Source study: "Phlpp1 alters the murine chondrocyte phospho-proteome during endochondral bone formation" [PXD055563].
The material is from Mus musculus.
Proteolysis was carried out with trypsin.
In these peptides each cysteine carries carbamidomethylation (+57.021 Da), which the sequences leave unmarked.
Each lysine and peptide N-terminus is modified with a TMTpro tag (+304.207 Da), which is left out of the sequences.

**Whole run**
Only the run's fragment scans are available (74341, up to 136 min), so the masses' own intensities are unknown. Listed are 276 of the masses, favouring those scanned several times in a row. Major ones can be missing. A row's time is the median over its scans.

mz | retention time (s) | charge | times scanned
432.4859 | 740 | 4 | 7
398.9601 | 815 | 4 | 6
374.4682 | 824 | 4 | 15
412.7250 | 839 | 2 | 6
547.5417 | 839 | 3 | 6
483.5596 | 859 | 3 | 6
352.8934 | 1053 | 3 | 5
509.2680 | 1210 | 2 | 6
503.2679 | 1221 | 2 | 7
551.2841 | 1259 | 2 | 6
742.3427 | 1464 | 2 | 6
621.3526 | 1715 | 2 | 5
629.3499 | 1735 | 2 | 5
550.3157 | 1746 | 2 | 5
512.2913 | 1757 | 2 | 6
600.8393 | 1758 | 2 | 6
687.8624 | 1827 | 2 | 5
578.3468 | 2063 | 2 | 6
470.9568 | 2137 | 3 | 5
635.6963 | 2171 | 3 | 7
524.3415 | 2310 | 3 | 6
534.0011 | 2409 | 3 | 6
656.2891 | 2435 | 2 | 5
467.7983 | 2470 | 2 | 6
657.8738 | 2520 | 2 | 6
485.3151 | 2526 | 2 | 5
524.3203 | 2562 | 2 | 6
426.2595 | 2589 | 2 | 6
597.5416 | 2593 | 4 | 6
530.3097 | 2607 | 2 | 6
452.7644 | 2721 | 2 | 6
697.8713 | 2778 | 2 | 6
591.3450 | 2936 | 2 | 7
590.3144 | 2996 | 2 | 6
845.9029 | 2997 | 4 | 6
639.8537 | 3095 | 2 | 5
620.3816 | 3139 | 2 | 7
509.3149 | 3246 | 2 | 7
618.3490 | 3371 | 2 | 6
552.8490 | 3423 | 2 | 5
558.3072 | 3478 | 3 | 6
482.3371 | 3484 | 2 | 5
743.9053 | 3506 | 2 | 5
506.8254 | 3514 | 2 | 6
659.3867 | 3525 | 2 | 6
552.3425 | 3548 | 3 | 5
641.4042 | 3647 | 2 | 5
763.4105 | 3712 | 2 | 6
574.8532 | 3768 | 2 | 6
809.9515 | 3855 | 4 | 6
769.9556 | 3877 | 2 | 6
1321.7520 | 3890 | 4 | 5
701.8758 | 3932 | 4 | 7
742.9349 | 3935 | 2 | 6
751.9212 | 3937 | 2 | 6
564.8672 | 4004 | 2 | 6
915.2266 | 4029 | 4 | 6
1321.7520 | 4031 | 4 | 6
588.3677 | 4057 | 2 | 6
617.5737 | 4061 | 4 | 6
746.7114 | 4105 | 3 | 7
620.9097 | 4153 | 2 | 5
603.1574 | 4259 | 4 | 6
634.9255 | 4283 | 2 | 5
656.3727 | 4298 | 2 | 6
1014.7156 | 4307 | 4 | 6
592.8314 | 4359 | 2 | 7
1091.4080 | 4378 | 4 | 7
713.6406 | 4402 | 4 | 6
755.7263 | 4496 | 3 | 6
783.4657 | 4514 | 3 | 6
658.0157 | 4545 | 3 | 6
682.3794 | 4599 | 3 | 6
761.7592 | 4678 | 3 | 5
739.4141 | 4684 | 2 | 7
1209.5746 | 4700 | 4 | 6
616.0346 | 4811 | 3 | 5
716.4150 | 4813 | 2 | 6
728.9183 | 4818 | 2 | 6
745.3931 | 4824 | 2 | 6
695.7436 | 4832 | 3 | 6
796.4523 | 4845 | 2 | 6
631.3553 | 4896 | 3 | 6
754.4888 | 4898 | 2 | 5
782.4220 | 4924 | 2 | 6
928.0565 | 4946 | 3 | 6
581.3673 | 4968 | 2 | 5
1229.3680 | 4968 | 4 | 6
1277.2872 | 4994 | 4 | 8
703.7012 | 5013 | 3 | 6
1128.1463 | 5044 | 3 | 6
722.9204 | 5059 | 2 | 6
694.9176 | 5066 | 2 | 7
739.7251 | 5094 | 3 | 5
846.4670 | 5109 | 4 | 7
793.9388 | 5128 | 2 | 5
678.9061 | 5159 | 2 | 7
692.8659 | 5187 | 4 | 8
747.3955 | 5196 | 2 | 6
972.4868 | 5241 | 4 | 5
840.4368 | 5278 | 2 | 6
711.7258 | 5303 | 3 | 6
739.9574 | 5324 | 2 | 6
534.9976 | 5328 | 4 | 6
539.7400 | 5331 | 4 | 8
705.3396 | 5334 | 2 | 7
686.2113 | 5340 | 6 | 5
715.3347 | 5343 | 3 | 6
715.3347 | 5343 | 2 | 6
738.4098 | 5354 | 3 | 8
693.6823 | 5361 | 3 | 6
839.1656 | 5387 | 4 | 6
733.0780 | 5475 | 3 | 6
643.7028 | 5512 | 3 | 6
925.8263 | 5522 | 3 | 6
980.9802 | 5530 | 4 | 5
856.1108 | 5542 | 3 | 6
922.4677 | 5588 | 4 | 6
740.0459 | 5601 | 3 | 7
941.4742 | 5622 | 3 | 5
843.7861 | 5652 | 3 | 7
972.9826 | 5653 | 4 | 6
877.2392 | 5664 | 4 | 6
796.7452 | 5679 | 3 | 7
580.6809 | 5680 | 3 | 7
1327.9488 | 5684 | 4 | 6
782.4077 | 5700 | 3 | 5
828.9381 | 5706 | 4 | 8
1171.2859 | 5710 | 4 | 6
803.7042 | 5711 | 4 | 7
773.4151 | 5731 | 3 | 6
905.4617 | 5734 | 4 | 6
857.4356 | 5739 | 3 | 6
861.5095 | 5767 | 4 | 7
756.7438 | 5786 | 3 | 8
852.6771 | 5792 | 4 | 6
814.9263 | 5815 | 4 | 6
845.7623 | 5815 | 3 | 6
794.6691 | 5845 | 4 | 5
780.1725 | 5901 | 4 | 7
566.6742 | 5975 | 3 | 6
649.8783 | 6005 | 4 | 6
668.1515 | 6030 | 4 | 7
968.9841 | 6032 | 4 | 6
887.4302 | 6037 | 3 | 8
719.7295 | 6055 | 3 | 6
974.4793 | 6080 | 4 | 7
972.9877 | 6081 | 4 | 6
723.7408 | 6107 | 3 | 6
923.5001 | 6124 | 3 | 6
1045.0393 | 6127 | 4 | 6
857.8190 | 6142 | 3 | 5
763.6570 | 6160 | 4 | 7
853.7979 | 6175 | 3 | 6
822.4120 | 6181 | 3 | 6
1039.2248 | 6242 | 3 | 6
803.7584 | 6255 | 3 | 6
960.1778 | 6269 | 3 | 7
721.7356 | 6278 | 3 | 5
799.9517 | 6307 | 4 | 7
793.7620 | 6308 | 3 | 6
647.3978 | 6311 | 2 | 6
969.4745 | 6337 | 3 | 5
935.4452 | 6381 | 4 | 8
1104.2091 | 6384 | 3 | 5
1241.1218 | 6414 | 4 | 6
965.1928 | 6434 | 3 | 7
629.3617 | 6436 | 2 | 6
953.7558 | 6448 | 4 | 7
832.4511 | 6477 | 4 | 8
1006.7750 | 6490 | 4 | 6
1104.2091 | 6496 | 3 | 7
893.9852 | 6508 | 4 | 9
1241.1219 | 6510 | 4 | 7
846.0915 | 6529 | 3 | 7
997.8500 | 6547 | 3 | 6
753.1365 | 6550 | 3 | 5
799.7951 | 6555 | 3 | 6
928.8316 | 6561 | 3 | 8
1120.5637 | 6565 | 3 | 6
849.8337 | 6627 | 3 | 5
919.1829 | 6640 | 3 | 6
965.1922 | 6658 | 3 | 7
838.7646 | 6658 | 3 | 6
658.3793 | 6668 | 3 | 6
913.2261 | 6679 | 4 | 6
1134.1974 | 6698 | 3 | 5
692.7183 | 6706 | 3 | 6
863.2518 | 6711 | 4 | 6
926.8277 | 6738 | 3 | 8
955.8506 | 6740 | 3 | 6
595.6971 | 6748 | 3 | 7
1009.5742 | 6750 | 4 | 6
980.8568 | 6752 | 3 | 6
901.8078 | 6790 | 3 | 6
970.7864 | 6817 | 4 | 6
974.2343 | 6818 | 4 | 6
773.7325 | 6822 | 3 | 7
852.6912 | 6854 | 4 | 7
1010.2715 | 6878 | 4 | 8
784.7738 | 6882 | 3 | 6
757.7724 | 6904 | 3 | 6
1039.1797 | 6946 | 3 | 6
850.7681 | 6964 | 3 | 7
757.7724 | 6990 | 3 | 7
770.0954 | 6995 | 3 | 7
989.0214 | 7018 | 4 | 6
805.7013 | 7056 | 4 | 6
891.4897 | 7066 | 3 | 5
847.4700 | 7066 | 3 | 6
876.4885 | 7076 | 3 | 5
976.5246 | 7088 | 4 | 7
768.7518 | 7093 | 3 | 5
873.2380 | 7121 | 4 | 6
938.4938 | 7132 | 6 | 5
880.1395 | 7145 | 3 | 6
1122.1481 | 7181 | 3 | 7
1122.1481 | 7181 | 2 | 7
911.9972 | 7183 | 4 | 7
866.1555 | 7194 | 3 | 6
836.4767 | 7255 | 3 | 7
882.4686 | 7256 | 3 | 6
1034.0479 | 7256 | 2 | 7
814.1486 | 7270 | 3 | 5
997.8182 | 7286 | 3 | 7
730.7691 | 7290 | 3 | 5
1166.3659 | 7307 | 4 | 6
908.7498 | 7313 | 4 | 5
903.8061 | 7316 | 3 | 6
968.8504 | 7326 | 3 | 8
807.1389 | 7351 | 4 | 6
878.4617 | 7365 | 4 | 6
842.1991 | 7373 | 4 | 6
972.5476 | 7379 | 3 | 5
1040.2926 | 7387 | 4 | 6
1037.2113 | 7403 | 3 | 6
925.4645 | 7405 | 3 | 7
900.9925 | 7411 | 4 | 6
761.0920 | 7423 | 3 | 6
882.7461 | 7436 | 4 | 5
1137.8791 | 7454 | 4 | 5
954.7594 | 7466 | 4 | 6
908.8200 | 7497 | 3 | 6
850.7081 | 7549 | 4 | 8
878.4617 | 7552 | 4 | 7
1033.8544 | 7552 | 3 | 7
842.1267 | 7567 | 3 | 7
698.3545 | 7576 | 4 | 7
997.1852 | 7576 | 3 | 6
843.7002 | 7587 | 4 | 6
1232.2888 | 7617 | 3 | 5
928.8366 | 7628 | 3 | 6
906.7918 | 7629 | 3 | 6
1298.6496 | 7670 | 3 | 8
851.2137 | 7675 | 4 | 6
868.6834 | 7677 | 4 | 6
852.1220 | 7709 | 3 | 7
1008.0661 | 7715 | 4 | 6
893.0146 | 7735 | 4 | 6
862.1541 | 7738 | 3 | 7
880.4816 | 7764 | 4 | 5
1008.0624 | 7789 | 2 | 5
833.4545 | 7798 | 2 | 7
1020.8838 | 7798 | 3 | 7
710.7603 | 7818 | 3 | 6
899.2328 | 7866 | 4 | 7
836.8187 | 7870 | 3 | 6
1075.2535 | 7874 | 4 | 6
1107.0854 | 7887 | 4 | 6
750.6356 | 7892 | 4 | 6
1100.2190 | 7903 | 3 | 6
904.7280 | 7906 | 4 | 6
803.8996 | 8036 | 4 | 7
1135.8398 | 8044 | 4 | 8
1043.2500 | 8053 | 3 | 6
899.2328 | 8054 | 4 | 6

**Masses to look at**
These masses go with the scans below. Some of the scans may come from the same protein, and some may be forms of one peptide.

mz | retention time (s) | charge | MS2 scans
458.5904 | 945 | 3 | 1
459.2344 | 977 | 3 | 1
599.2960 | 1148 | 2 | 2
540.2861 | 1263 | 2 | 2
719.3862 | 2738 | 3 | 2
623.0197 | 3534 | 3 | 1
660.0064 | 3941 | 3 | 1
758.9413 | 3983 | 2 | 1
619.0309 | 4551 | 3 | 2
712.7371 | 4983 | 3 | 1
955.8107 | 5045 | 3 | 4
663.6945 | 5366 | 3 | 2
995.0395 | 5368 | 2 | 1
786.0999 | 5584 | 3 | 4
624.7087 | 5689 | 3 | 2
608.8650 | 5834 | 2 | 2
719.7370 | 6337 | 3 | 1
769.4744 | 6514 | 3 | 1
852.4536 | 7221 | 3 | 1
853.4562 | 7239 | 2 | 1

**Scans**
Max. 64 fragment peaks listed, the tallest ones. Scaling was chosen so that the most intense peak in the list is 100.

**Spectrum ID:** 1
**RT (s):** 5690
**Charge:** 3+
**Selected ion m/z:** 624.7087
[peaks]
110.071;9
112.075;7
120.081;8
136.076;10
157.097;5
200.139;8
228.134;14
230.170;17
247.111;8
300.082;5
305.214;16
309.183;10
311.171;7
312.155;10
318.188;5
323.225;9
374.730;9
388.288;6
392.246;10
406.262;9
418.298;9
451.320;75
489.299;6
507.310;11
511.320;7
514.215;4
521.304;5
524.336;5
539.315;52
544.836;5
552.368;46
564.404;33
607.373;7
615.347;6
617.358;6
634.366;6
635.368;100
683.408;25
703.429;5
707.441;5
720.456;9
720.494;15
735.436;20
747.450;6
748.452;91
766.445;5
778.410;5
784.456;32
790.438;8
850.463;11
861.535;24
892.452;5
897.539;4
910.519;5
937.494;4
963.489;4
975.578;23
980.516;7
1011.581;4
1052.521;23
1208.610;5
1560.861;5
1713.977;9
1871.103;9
Peak labels: 451.320 is y1+ | 552.368 is y2+ | 683.408 is y3+ | 784.456 is y4+ | 897.539 is y5+ | 1011.581 is y6+ | 406.262 is b1+ | 507.310 is b2+ | 635.368 is b3+ | 748.452 is b4+ | 861.535 is b5+ | 975.578 is b6+ | 766.445 is y4-H2O+ | 489.299 is b2-H2O+ | 617.358 is b3-H2O+ | 607.373 is a3+ | 720.456 is a4+ | 200.139 is internal-IN-CO | 228.134 is internal-IN | 305.214 is intact tag
Ranking:
1. TTQIINITMTK (99%)

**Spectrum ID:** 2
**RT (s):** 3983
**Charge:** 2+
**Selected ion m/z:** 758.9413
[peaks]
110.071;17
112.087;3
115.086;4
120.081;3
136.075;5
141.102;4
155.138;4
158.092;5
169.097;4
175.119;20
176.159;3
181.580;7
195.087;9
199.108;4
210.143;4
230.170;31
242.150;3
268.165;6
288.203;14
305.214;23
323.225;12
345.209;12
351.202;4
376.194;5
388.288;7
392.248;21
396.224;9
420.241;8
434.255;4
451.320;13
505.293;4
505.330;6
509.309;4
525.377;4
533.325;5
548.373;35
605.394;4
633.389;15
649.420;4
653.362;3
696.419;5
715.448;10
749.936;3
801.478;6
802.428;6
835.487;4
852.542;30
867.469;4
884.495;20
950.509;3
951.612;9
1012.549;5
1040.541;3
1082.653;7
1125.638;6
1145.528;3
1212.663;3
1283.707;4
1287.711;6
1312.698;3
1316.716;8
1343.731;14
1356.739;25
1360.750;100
Peak labels: 175.119 is y1+ | 376.194 is y4+ | 884.495 is y9+ | 1012.549 is y10+ | 1125.638 is y11+ | 392.248 is b1+ | 505.330 is b2+ | 633.389 is b3+ | 801.478 is b5+ | 158.092 is y1-NH3+ | 867.469 is y9-NH3+ | 605.394 is a3+ | 749.936 is precursor-H2O++ | 112.087 is Imm-R-NH3 | 305.214 is intact tag
Ranking:
1. SLQPAVQIGSGR (99%)

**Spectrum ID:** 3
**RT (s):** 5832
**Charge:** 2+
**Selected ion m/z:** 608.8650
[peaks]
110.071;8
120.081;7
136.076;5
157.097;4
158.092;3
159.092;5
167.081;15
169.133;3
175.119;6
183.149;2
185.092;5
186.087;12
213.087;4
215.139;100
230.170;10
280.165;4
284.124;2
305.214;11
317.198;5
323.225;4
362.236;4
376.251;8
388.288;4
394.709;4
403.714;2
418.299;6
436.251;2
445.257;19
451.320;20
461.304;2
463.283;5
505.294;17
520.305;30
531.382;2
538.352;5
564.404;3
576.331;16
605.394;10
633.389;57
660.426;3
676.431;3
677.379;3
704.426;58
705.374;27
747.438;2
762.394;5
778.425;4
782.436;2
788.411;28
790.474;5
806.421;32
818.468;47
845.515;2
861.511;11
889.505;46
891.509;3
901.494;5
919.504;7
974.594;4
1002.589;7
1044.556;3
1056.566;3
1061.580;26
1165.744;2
Peak labels: 215.139 is y2+ | 362.236 is b1+ | 463.283 is b2+ | 520.305 is b3+ | 633.389 is b4+ | 704.426 is b5+ | 818.468 is b6+ | 889.505 is b7+ | 1002.589 is b8+ | 605.394 is a4+ | 676.431 is a5+ | 790.474 is a6+ | 861.511 is a7+ | 974.594 is a8+ | 158.092 is internal-AN-CO | 186.087 is internal-AN | 305.214 is intact tag
Ranking:
1. GTGLANALPV (99%)

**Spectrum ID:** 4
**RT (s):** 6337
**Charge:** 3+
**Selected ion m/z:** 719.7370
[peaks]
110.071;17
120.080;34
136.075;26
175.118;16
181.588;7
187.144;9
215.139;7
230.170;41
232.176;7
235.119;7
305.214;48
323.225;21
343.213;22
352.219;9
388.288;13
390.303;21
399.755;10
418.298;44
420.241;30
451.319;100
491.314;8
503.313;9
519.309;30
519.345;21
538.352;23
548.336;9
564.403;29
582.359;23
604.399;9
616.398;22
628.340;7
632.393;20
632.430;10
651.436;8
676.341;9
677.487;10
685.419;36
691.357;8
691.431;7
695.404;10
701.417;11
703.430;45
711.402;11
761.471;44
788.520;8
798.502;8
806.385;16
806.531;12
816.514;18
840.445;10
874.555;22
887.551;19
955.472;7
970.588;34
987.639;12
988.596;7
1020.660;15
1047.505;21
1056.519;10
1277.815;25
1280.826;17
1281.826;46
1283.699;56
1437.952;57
Peak labels: 451.319 is y1+ | 582.359 is y2+ | 711.402 is y3+ | 840.445 is y4+ | 955.472 is y5+ | 1056.519 is y6+ | 503.313 is b2+ | 616.398 is b3+ | 703.430 is b4+ | 816.514 is b5+ | 887.551 is b6+ | 988.596 is b7+ | 685.419 is b4-H2O+ | 798.502 is b5-H2O+ | 970.588 is b7-H2O+ | 788.520 is a5+ | 305.214 is intact tag
Ranking:
1. PTLSLATITDEEMK (99%)

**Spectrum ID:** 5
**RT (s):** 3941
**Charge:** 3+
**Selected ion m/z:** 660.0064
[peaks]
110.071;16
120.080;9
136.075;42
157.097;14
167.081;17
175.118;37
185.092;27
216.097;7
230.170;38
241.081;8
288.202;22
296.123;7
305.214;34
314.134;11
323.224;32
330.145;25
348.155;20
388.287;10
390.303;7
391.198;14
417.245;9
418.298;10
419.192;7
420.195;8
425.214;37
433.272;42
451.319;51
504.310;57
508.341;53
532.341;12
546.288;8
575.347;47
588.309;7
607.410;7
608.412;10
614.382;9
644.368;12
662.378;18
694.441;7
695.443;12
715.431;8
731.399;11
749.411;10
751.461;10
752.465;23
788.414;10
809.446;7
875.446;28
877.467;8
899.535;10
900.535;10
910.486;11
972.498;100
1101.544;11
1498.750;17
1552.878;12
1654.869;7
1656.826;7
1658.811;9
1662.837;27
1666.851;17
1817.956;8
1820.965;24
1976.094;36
Peak labels: 175.118 is y1+ | 288.202 is y2+ | 417.245 is y3+ | 546.288 is y4+ | 788.414 is y6+ | 875.446 is y7+ | 972.498 is y8+ | 1101.544 is y9+ | 433.272 is b1+ | 504.310 is b2+ | 575.347 is b3+ | 662.378 is b4+ | 749.411 is b5+ | 877.467 is b6+ | 644.368 is b4-H2O+ | 731.399 is b5-H2O+ | 296.123 is internal-EPS-H2O | 314.134 is internal-EPS | 305.214 is intact tag
Ranking:
1. QAASSQEPSELEELR (99%)

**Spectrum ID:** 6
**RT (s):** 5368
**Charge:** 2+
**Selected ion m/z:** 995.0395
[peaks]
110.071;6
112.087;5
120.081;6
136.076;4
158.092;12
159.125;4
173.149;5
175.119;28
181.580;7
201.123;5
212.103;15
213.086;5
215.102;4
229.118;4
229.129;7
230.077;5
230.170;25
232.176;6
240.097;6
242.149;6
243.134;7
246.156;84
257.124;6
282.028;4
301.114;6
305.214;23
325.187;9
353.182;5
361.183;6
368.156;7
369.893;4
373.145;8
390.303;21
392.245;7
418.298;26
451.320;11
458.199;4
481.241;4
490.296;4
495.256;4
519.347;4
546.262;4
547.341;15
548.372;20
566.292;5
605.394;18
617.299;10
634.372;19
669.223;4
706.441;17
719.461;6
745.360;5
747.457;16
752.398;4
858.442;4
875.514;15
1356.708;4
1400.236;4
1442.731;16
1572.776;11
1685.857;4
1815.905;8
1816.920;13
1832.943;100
Peak labels: 175.119 is y1+ | 246.156 is y2+ | 361.183 is y3+ | 546.262 is y5+ | 617.299 is y6+ | 745.360 is y7+ | 858.442 is y8+ | 1442.731 is y13+ | 418.298 is b1+ | 547.341 is b2+ | 634.372 is b3+ | 747.457 is b4+ | 875.514 is b5+ | 158.092 is y1-NH3+ | 229.129 is y2-NH3+ | 458.199 is y4-NH3+ | 390.303 is a1+ | 519.347 is a2+ | 719.461 is a4+ | 201.123 is internal-SL | 230.077 is internal-ND | 242.149 is internal-LQ | 257.124 is internal-QQ | 301.114 is internal-AND | 112.087 is Imm-R-NH3 | 305.214 is intact tag
Ranking:
1. LESLQQQLQAANDAR (99%)

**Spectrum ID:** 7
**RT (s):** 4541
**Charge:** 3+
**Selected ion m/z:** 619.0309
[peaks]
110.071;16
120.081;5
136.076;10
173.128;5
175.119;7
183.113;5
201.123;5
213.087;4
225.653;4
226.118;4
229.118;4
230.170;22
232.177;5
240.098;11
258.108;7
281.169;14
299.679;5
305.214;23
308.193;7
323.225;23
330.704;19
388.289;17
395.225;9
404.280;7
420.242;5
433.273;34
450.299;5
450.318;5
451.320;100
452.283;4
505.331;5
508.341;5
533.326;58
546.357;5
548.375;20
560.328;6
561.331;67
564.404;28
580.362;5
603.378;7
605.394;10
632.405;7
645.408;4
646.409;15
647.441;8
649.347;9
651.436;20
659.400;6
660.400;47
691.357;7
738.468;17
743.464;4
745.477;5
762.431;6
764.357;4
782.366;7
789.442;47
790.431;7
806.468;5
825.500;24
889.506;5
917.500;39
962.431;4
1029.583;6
Peak labels: 451.320 is y1+ | 564.404 is y2+ | 651.436 is y3+ | 738.468 is y4+ | 825.500 is y5+ | 433.273 is b1+ | 561.331 is b2+ | 660.400 is b3+ | 789.442 is b4+ | 917.500 is b5+ | 632.405 is a3+ | 889.506 is a5+ | 173.128 is internal-LS-CO | 183.113 is internal-LS-H2O | 201.123 is internal-LS | 229.118 is internal-VE | 240.098 is internal-EQ-H2O | 258.108 is internal-EQ | 305.214 is intact tag
Ranking:
1. QQVEQLSSSLK (99%)

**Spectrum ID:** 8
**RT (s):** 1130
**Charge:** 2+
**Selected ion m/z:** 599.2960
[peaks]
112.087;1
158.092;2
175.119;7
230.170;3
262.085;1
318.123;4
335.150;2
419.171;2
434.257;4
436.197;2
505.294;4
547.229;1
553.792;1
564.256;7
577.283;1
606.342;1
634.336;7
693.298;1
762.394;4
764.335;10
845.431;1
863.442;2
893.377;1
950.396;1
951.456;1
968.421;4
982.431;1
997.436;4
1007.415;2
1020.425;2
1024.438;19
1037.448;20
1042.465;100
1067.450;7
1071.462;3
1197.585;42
Peak labels: 175.119 is y1+ | 335.150 is y2+ | 436.197 is y3+ | 564.256 is y4+ | 693.298 is y5+ | 764.335 is y6+ | 434.257 is b1+ | 505.294 is b2+ | 634.336 is b3+ | 762.394 is b4+ | 863.442 is b5+ | 158.092 is y1-NH3+ | 318.123 is y2-NH3+ | 419.171 is y3-NH3+ | 547.229 is y4-NH3+ | 845.431 is b5-H2O+ | 606.342 is a3+ | 1197.585 is precursor+ | 112.087 is Imm-R-NH3
Ranking:
1. EAEQTCR (99%)

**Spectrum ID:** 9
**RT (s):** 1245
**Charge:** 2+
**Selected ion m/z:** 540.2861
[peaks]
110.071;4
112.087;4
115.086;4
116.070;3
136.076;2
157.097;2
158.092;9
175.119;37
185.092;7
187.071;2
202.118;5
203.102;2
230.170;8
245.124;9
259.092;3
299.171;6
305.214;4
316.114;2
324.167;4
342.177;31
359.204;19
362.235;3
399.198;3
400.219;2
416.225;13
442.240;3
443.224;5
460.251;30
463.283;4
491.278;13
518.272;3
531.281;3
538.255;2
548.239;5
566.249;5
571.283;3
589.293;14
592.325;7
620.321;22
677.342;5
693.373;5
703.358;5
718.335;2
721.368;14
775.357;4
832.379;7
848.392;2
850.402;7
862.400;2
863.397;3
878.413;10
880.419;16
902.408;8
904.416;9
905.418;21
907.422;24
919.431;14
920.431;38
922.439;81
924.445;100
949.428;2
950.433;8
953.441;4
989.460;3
Peak labels: 175.119 is y1+ | 359.204 is y3+ | 460.251 is y4+ | 589.293 is y5+ | 718.335 is y6+ | 362.235 is b1+ | 491.278 is b2+ | 620.321 is b3+ | 721.368 is b4+ | 158.092 is y1-NH3+ | 245.124 is y2-NH3+ | 342.177 is y3-NH3+ | 442.240 is y4-H2O+ | 443.224 is y4-NH3+ | 571.283 is y5-H2O+ | 703.358 is b4-H2O+ | 463.283 is a2+ | 592.325 is a3+ | 693.373 is a4+ | 531.281 is precursor-H2O++ | 112.087 is Imm-R-NH3 | 305.214 is intact tag
Ranking:
1. GEETPSR (99%)

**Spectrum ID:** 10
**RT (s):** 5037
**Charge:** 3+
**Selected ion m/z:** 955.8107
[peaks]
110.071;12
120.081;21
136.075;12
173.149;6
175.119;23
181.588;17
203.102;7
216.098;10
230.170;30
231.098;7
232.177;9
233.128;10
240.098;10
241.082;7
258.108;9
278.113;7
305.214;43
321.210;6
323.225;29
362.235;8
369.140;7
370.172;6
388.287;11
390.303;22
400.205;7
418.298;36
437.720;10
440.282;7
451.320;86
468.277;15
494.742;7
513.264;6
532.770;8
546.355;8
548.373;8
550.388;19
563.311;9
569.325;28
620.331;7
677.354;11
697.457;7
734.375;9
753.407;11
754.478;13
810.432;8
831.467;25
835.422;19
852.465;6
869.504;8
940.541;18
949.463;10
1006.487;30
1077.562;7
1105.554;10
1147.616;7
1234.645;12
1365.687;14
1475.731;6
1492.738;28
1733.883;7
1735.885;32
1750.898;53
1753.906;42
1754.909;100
Peak labels: 451.320 is y1+ | 550.388 is y2+ | 697.457 is y3+ | 754.478 is y4+ | 869.504 is y5+ | 940.541 is y6+ | 362.235 is b1+ | 563.311 is b4+ | 620.331 is b5+ | 677.354 is b6+ | 734.375 is b7+ | 835.422 is b8+ | 949.463 is b10+ | 1006.487 is b11+ | 1105.554 is b12+ | 1077.562 is a12+ | 216.098 is internal-GGT | 120.081 is Imm-F | 305.214 is intact tag
Ranking:
1. GGGSGGGTGGGVTEEQEGFADGFVK (99%)

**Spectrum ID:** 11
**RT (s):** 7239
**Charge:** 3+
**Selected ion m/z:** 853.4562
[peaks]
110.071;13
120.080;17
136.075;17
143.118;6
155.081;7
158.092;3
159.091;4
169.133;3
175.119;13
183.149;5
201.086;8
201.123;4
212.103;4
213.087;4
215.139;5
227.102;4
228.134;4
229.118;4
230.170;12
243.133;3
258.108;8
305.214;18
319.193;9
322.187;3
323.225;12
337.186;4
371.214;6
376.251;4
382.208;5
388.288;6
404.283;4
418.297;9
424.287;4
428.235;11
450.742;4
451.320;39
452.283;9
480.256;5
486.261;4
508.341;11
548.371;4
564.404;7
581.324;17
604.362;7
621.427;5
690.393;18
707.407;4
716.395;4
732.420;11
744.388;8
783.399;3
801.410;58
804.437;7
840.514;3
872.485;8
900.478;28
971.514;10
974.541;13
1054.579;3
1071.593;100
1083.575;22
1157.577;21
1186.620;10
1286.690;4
Peak labels: 175.119 is y1+ | 322.187 is y2+ | 480.256 is y4+ | 690.393 is y6+ | 804.437 is y7+ | 974.541 is y9+ | 1071.593 is y10+ | 1186.620 is y11+ | 452.283 is b1+ | 581.324 is b2+ | 744.388 is b3+ | 801.410 is b4+ | 900.478 is b5+ | 971.514 is b6+ | 1157.577 is b8+ | 158.092 is y1-NH3+ | 337.186 is y6-NH3++ | 783.399 is b4-H2O+ | 424.287 is a1+ | 716.395 is a3+ | 872.485 is a5+ | 155.081 is internal-PG | 201.086 is internal-AE | 201.123 is internal-IS | 212.103 is internal-NP | 213.087 is internal-DP | 228.134 is internal-LN | 258.108 is internal-AEG | 382.208 is internal-PGLN | 120.080 is Imm-F | 136.075 is Imm-Y | 305.214 is intact tag
Ranking:
1. FEYGVAEGIVDPGLNPISAFR selected as M+3 (99%)

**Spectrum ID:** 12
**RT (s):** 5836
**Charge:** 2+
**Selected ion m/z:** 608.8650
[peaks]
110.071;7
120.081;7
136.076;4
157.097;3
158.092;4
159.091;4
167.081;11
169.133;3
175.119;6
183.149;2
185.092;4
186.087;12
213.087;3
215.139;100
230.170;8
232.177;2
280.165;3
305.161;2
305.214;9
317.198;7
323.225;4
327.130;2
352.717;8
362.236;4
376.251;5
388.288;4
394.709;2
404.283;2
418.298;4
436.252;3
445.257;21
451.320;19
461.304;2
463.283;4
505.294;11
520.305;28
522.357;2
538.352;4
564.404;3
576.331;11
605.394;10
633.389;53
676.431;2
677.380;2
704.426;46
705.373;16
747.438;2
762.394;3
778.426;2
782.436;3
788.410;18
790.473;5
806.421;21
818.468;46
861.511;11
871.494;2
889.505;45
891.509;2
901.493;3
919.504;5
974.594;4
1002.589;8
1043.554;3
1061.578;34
The same precursor as scan 3 and at about the same time. The peaks in common include that scan's b2+, b3+, b4+, b5+, b6+, b7+, b8+ and y2+.
Peak labels: 215.139 is y2+ | 362.236 is b1+ | 463.283 is b2+ | 520.305 is b3+ | 633.389 is b4+ | 704.426 is b5+ | 818.468 is b6+ | 889.505 is b7+ | 1002.589 is b8+ | 871.494 is b7-H2O+ | 605.394 is a4+ | 676.431 is a5+ | 790.473 is a6+ | 861.511 is a7+ | 974.594 is a8+ | 158.092 is internal-AN-CO | 186.087 is internal-AN | 305.214 is intact tag
Ranking:
1. GTGLANALPV (99%)

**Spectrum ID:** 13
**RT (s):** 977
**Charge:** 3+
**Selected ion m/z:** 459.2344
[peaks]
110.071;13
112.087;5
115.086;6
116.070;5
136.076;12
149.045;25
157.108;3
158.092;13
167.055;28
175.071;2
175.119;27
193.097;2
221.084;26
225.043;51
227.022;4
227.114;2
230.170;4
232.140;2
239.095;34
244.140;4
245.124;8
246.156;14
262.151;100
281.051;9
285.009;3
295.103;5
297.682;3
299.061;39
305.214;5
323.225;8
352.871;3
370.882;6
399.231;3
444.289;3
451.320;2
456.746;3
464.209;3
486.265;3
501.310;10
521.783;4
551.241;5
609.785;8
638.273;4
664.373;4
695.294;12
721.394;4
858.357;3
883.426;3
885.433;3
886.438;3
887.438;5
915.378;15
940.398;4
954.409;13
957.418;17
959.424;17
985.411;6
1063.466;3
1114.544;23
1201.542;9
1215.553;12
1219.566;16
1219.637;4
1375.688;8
Peak labels: 175.119 is y1+ | 262.151 is y2+ | 464.209 is y4+ | 551.241 is y5+ | 638.273 is y6+ | 695.294 is y7+ | 858.357 is y8+ | 915.378 is y9+ | 456.746 is b6++ | 1114.544 is b8+ | 157.108 is y1-H2O+ | 158.092 is y1-NH3+ | 244.140 is y2-H2O+ | 245.124 is y2-NH3+ | 501.310 is b2-NH3+ | 664.373 is b3-NH3+ | 721.394 is b4-NH3+ | 1375.688 is precursor+ | 112.087 is Imm-R-NH3 | 136.076 is Imm-Y | 305.214 is intact tag
Ranking:
1. RGYGSSSDSR (99%)

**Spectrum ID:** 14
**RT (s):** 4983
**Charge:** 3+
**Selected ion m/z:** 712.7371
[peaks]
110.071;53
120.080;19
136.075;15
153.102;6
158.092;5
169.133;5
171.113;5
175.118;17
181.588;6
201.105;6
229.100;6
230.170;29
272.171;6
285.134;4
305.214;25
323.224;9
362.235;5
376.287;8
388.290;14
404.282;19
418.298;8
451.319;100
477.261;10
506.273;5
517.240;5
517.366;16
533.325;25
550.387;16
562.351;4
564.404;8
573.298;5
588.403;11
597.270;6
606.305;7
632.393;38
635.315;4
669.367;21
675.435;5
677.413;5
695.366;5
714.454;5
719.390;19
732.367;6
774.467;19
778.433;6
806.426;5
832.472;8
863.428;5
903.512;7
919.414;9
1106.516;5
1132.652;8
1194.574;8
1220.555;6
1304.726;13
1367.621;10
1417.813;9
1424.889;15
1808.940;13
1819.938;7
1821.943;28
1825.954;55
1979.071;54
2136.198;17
Peak labels: 451.319 is y1+ | 677.413 is y3+ | 774.467 is y4+ | 1304.726 is y9+ | 1417.813 is y10+ | 362.235 is b1+ | 477.261 is b2+ | 606.305 is b3+ | 719.390 is b4+ | 832.472 is b5+ | 903.512 is b6+ | 562.351 is y2-H2O+ | 2136.198 is precursor+ | 305.214 is intact tag
Ranking:
1. GDEILAATMRPPEK (99%)

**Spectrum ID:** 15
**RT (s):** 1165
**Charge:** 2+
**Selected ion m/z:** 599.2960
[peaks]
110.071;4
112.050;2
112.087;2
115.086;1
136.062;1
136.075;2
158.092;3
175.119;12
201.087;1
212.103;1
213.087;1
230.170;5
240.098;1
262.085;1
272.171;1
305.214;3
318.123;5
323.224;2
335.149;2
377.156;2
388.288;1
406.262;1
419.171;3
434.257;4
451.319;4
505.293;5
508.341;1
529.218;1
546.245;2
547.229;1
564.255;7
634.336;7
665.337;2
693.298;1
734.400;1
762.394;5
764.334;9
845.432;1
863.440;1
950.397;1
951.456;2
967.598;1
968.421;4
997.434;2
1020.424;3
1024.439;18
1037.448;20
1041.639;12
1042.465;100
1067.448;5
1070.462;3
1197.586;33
Same precursor as scan 8. Recurring here: scan 8's b3+, b4+, b5+, y1+, y2+, y4+, y5+ and y6+.
Peak labels: 175.119 is y1+ | 335.149 is y2+ | 564.255 is y4+ | 693.298 is y5+ | 764.334 is y6+ | 434.257 is b1+ | 505.293 is b2+ | 634.336 is b3+ | 762.394 is b4+ | 863.440 is b5+ | 158.092 is y1-NH3+ | 318.123 is y2-NH3+ | 419.171 is y3-NH3+ | 546.245 is y4-H2O+ | 547.229 is y4-NH3+ | 845.432 is b5-H2O+ | 406.262 is a1+ | 734.400 is a4+ | 1197.586 is precursor+ | 112.087 is Imm-R-NH3 | 305.214 is intact tag
Ranking:
1. EAEQTCR (99%)

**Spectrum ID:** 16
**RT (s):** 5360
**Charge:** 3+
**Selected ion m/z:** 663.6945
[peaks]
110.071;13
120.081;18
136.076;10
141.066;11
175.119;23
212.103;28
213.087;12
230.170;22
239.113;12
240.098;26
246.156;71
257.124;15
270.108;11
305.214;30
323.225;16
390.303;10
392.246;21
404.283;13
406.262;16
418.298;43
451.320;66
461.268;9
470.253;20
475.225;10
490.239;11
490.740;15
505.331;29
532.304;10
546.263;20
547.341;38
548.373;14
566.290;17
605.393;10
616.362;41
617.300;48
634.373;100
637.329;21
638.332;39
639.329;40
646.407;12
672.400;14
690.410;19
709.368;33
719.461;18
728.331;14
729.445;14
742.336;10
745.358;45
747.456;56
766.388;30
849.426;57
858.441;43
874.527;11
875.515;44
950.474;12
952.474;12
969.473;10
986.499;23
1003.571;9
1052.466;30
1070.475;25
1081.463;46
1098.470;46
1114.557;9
The same neutral mass as scan 6, in a different charge state and at about the same time. The peaks in common include scan 6's b4+, b5+, y1+, y2+, y5+, y6+, y7+ and y8+.
Peak labels: 175.119 is y1+ | 246.156 is y2+ | 475.225 is y4+ | 546.263 is y5+ | 617.300 is y6+ | 745.358 is y7+ | 858.441 is y8+ | 986.499 is y9+ | 1114.557 is y10+ | 418.298 is b1+ | 547.341 is b2+ | 634.373 is b3+ | 747.456 is b4+ | 875.515 is b5+ | 1003.571 is b6+ | 728.331 is y7-NH3+ | 969.473 is y9-NH3+ | 616.362 is b3-H2O+ | 729.445 is b4-H2O+ | 390.303 is a1+ | 719.461 is a4+ | 257.124 is internal-QQ | 305.214 is intact tag
Ranking:
1. LESLQQQLQAANDAR (99%)

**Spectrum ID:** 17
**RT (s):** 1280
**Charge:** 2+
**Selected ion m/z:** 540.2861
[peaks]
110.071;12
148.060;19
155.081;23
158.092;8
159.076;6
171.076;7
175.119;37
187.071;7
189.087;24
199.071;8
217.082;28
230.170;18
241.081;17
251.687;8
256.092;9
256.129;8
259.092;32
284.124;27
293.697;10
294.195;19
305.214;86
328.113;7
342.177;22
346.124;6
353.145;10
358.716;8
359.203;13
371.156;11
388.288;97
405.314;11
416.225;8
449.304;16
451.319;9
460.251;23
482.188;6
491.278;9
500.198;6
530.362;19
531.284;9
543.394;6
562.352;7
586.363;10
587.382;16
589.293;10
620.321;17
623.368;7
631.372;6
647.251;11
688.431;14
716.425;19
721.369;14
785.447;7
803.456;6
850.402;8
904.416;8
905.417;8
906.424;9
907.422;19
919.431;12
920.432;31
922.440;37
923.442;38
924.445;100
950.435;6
The same precursor as scan 9. The peaks in common include that scan's b2+, b3+, b4+, y1+, y3+, y4+ and y5+.
Peak labels: 175.119 is y1+ | 359.203 is y3+ | 460.251 is y4+ | 589.293 is y5+ | 491.278 is b2+ | 620.321 is b3+ | 721.369 is b4+ | 158.092 is y1-NH3+ | 342.177 is y3-NH3+ | 531.284 is precursor-H2O++ | 305.214 is intact tag
Ranking:
1. GEETPSR (85%)

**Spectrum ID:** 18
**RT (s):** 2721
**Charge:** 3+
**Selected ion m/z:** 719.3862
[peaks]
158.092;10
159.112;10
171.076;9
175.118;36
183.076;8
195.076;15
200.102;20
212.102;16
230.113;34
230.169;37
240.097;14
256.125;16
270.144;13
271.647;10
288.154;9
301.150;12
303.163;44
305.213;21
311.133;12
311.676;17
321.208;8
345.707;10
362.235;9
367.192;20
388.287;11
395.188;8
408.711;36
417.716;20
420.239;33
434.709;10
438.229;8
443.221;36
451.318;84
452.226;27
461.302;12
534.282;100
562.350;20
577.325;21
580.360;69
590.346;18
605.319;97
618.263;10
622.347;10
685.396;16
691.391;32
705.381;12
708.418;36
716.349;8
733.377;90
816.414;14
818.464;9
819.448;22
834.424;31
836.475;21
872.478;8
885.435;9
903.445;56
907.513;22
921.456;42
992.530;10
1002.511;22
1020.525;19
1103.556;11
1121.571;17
Peak labels: 451.318 is y1+ | 580.360 is y2+ | 708.418 is y3+ | 836.475 is y4+ | 907.513 is y5+ | 420.239 is b1+ | 534.282 is b2+ | 605.319 is b3+ | 733.377 is b4+ | 834.424 is b5+ | 921.456 is b6+ | 1020.525 is b7+ | 1121.571 is b8+ | 562.350 is y2-H2O+ | 691.391 is y3-NH3+ | 345.707 is y3-H2O++ | 818.464 is y4-H2O+ | 819.448 is y4-NH3+ | 716.349 is b4-NH3+ | 816.414 is b5-H2O+ | 903.445 is b6-H2O+ | 1002.511 is b7-H2O+ | 1103.556 is b8-H2O+ | 577.325 is a3+ | 705.381 is a4+ | 992.530 is a7+ | 200.102 is internal-AQ | 212.102 is internal-QT-H2O | 230.113 is internal-QT | 270.144 is internal-TSV-H2O | 288.154 is internal-TSV | 301.150 is internal-AQT | 305.213 is intact tag
Ranking:
1. DNAQTSVTQAQQEK (99%)

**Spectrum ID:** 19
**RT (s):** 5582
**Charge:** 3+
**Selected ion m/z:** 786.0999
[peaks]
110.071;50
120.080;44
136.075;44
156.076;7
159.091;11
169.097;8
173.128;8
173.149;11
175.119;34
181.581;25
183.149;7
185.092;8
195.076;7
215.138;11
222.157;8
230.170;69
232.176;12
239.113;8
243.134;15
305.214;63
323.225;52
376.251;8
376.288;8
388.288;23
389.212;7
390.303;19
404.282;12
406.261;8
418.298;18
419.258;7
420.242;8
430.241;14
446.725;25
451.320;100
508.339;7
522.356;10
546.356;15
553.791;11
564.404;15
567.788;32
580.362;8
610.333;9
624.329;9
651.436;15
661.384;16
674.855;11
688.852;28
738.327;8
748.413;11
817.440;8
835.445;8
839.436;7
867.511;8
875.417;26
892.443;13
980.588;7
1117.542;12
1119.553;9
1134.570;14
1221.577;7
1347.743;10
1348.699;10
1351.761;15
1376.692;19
Peak labels: 451.320 is y1+ | 564.404 is y2+ | 651.436 is y3+ | 867.511 is y5+ | 980.588 is y6+ | 1351.761 is y9+ | 389.212 is b4++ | 892.443 is b5+ | 446.725 is b5++ | 1134.570 is b7+ | 567.788 is b7++ | 624.329 is b8++ | 1376.692 is b9+ | 688.852 is b9++ | 839.436 is y12-NH3++ | 875.417 is b5-NH3+ | 1117.542 is b7-NH3+ | 1348.699 is a9+ | 305.214 is intact tag
Ranking:
1. SNRDDLELELSESLK (99%)

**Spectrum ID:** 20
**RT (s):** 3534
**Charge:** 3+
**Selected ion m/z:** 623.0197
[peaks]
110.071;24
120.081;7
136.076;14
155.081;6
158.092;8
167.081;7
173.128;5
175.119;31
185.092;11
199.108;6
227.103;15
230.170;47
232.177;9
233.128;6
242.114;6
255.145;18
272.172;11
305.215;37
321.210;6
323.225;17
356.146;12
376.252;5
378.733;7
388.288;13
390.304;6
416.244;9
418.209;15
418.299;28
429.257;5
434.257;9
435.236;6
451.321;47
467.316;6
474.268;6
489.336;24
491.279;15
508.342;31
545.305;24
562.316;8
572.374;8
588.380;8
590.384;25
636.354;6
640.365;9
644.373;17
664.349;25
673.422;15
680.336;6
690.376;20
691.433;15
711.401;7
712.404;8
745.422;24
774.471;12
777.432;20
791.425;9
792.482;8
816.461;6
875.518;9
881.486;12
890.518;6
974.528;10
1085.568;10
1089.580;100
Peak labels: 175.119 is y1+ | 272.172 is y2+ | 474.268 is y4+ | 545.305 is y5+ | 644.373 is y6+ | 745.422 is y7+ | 816.461 is y8+ | 974.528 is y10+ | 418.299 is b1+ | 489.336 is b2+ | 590.384 is b3+ | 691.433 is b4+ | 792.482 is b5+ | 158.092 is y1-NH3+ | 255.145 is y2-NH3+ | 572.374 is b3-H2O+ | 673.422 is b4-H2O+ | 774.471 is b5-H2O+ | 875.518 is b6-H2O+ | 390.304 is a1+ | 305.215 is intact tag
Ranking:
1. IATTTTGTATVATTPR (99%)

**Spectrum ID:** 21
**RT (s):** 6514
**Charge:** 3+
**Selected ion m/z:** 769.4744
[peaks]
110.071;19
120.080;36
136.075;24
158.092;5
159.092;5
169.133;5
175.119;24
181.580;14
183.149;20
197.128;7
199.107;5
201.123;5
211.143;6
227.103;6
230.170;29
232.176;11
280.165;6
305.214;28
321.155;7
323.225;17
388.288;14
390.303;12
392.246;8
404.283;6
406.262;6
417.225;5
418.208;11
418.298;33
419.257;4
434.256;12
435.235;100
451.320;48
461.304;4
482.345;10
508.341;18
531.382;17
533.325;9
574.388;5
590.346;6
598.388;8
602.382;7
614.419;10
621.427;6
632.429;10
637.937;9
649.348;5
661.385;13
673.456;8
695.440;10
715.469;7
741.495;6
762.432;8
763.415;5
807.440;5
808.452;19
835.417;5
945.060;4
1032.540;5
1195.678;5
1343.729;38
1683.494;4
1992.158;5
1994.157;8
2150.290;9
Peak labels: 175.119 is y1+ | 435.235 is y3+ | 1032.540 is y9+ | 1343.729 is y12+ | 945.060 is y14++ | 418.298 is b1+ | 531.382 is b2+ | 482.345 is b3++ | 637.937 is b6++ | 673.456 is b7++ | 158.092 is y1-NH3+ | 321.155 is y2-NH3+ | 417.225 is y3-H2O+ | 418.208 is y3-NH3+ | 390.303 is a1+ | 136.075 is Imm-Y | 305.214 is intact tag
Ranking:
1. LLKPTLALNLADPYR (99%)
Likely co-fragmented peptide: VEGAFPVTM(+15.99)LPGDGVGPELMHAVK/4 at m/z 769.67, with 451.320 is y1+ | 533.325 is b2+ | 590.346 is b3+ | 621.427 is y3+ | 661.385 is b4+ | 808.452 is b5+

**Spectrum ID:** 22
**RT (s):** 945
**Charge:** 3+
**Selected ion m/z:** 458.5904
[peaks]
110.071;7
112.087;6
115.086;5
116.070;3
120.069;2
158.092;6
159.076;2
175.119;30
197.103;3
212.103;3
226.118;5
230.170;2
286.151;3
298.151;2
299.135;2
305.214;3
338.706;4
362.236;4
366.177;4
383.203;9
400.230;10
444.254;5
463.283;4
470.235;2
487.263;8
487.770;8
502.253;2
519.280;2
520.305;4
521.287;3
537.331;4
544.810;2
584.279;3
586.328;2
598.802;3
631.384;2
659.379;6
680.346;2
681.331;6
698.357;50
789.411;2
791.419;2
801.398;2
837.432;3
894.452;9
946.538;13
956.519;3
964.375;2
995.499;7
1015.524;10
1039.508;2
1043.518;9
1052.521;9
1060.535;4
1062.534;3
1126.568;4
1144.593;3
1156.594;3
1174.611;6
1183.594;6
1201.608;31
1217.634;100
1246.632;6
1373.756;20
Peak labels: 175.119 is y1+ | 400.230 is y3+ | 487.263 is y4+ | 698.357 is y6+ | 362.236 is b1+ | 463.283 is b2+ | 520.305 is b3+ | 338.706 is b4++ | 444.254 is b6++ | 487.770 is b7++ | 158.092 is y1-NH3+ | 286.151 is y2-NH3+ | 383.203 is y3-NH3+ | 470.235 is y4-NH3+ | 584.279 is y5-NH3+ | 680.346 is y6-H2O+ | 681.331 is y6-NH3+ | 837.432 is y7-NH3+ | 894.452 is y8-NH3+ | 995.499 is y9-NH3+ | 659.379 is b4-NH3+ | 956.519 is b7-H2O+ | 1373.756 is precursor+ | 299.135 is internal-PNS | 112.087 is Imm-R-NH3 | 305.214 is intact tag
Ranking:
1. GTGRPNSPQR (99%)

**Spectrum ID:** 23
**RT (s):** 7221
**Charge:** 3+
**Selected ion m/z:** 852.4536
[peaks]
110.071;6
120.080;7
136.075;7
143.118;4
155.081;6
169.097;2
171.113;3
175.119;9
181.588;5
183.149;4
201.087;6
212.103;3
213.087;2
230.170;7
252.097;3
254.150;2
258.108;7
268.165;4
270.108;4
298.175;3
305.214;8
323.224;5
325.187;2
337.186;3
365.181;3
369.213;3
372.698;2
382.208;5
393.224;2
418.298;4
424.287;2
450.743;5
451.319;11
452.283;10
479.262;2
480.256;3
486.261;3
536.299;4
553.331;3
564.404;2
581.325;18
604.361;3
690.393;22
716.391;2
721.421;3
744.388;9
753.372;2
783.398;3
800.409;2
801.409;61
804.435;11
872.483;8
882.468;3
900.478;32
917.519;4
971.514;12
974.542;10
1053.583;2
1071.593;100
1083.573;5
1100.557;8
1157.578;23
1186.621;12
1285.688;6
Peak labels: 175.119 is y1+ | 393.224 is y3+ | 480.256 is y4+ | 690.393 is y6+ | 804.435 is y7+ | 917.519 is y8+ | 974.542 is y9+ | 1071.593 is y10+ | 536.299 is y10++ | 1186.621 is y11+ | 1285.688 is y12+ | 452.283 is b1+ | 581.325 is b2+ | 744.388 is b3+ | 801.409 is b4+ | 900.478 is b5+ | 971.514 is b6+ | 1100.557 is b7+ | 1157.578 is b8+ | 337.186 is y6-NH3++ | 479.262 is y9-NH3++ | 1053.583 is y10-H2O+ | 783.398 is b4-H2O+ | 882.468 is b5-H2O+ | 424.287 is a1+ | 553.331 is a2+ | 716.391 is a3+ | 872.483 is a5+ | 143.118 is internal-VA-CO | 155.081 is internal-PG | 171.113 is internal-VA | 201.087 is internal-AE | 212.103 is internal-NP | 213.087 is internal-DP | 258.108 is internal-AEG | 268.165 is internal-PGL | 270.108 is internal-DPG | 298.175 is internal-PIS | 325.187 is internal-LNP | 369.213 is internal-PISA | 382.208 is internal-PGLN | 120.080 is Imm-F | 136.075 is Imm-Y | 305.214 is intact tag
Ranking:
1. FEYGVAEGIVDPGLNPISAFR (99%)

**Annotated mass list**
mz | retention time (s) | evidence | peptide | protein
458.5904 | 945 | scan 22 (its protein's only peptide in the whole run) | GTGRPNSPQR | Cd2bp2 (rests on one peptide)
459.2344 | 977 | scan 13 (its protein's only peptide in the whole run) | RGYGSSSDSR | Selenok (rests on one peptide)
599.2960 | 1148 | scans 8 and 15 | EAEQTCR | Numa1
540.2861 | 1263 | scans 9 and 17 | GEETPSR | Sft2d3
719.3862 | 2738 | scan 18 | DNAQTSVTQAQQEK | Numa1
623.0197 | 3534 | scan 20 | IATTTTGTATVATTPR | Numa1
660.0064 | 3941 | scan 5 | QAASSQEPSELEELR | Numa1
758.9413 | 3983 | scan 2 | SLQPAVQIGSGR | Mgat4a
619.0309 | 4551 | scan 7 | QQVEQLSSSLK | Numa1
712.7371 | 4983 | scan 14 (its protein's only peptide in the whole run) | GDEILAATMRPPEK | Ppil2 (rests on one peptide)
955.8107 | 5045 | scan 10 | GGGSGGGTGGGVTEEQEGFADGFVK | Junb
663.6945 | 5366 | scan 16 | LESLQQQLQAANDAR | Numa1
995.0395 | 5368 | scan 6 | LESLQQQLQAANDAR | Numa1
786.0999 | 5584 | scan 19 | SNRDDLELELSESLK | Numa1
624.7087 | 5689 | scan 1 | TTQIINITMTK | Numa1
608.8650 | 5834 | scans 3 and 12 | GTGLANALPV | Sft2d3
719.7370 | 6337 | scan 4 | PTLSLATITDEEMK | Numa1
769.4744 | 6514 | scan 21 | LLKPTLALNLADPYR | Junb
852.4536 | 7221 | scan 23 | FEYGVAEGIVDPGLNPISAFR | Mgat4a
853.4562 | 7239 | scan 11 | FEYGVAEGIVDPGLNPISAFR selected as M+3 | Mgat4a

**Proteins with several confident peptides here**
- Scans 1, 4, 5, 6, 7, 8, 15, 16, 18, 19 and 20: 9 peptides of Nuclear mitotic apparatus protein 1 (Numa1, E9Q7G0). These scans cover residues 226-240, 266-280, 545-555, 611-639, 1650-1656, 1793-1803, 1926-1939 and 2072-2087 of its 2094 residues.
- Scans 2, 11 and 23: 2 peptides of Alpha-1,3-mannosyl-glycoprotein 4-beta-N-acetylglucosaminyltransferase A (Mgat4a, Q812G0). These scans cover residues 121-132 and 492-512 of its 535 residues.
- Scans 3, 9, 12 and 17: 2 peptides of Vesicle transport protein SFT2C (Sft2d3, Q9CSV6). These scans cover residues 135-141 and 203-212 of its 212 residues.
- Scans 10 and 21: 2 peptides of Transcription factor JunB (Junb, P09450). These scans cover residues 34-48 and 114-138 of its 344 residues.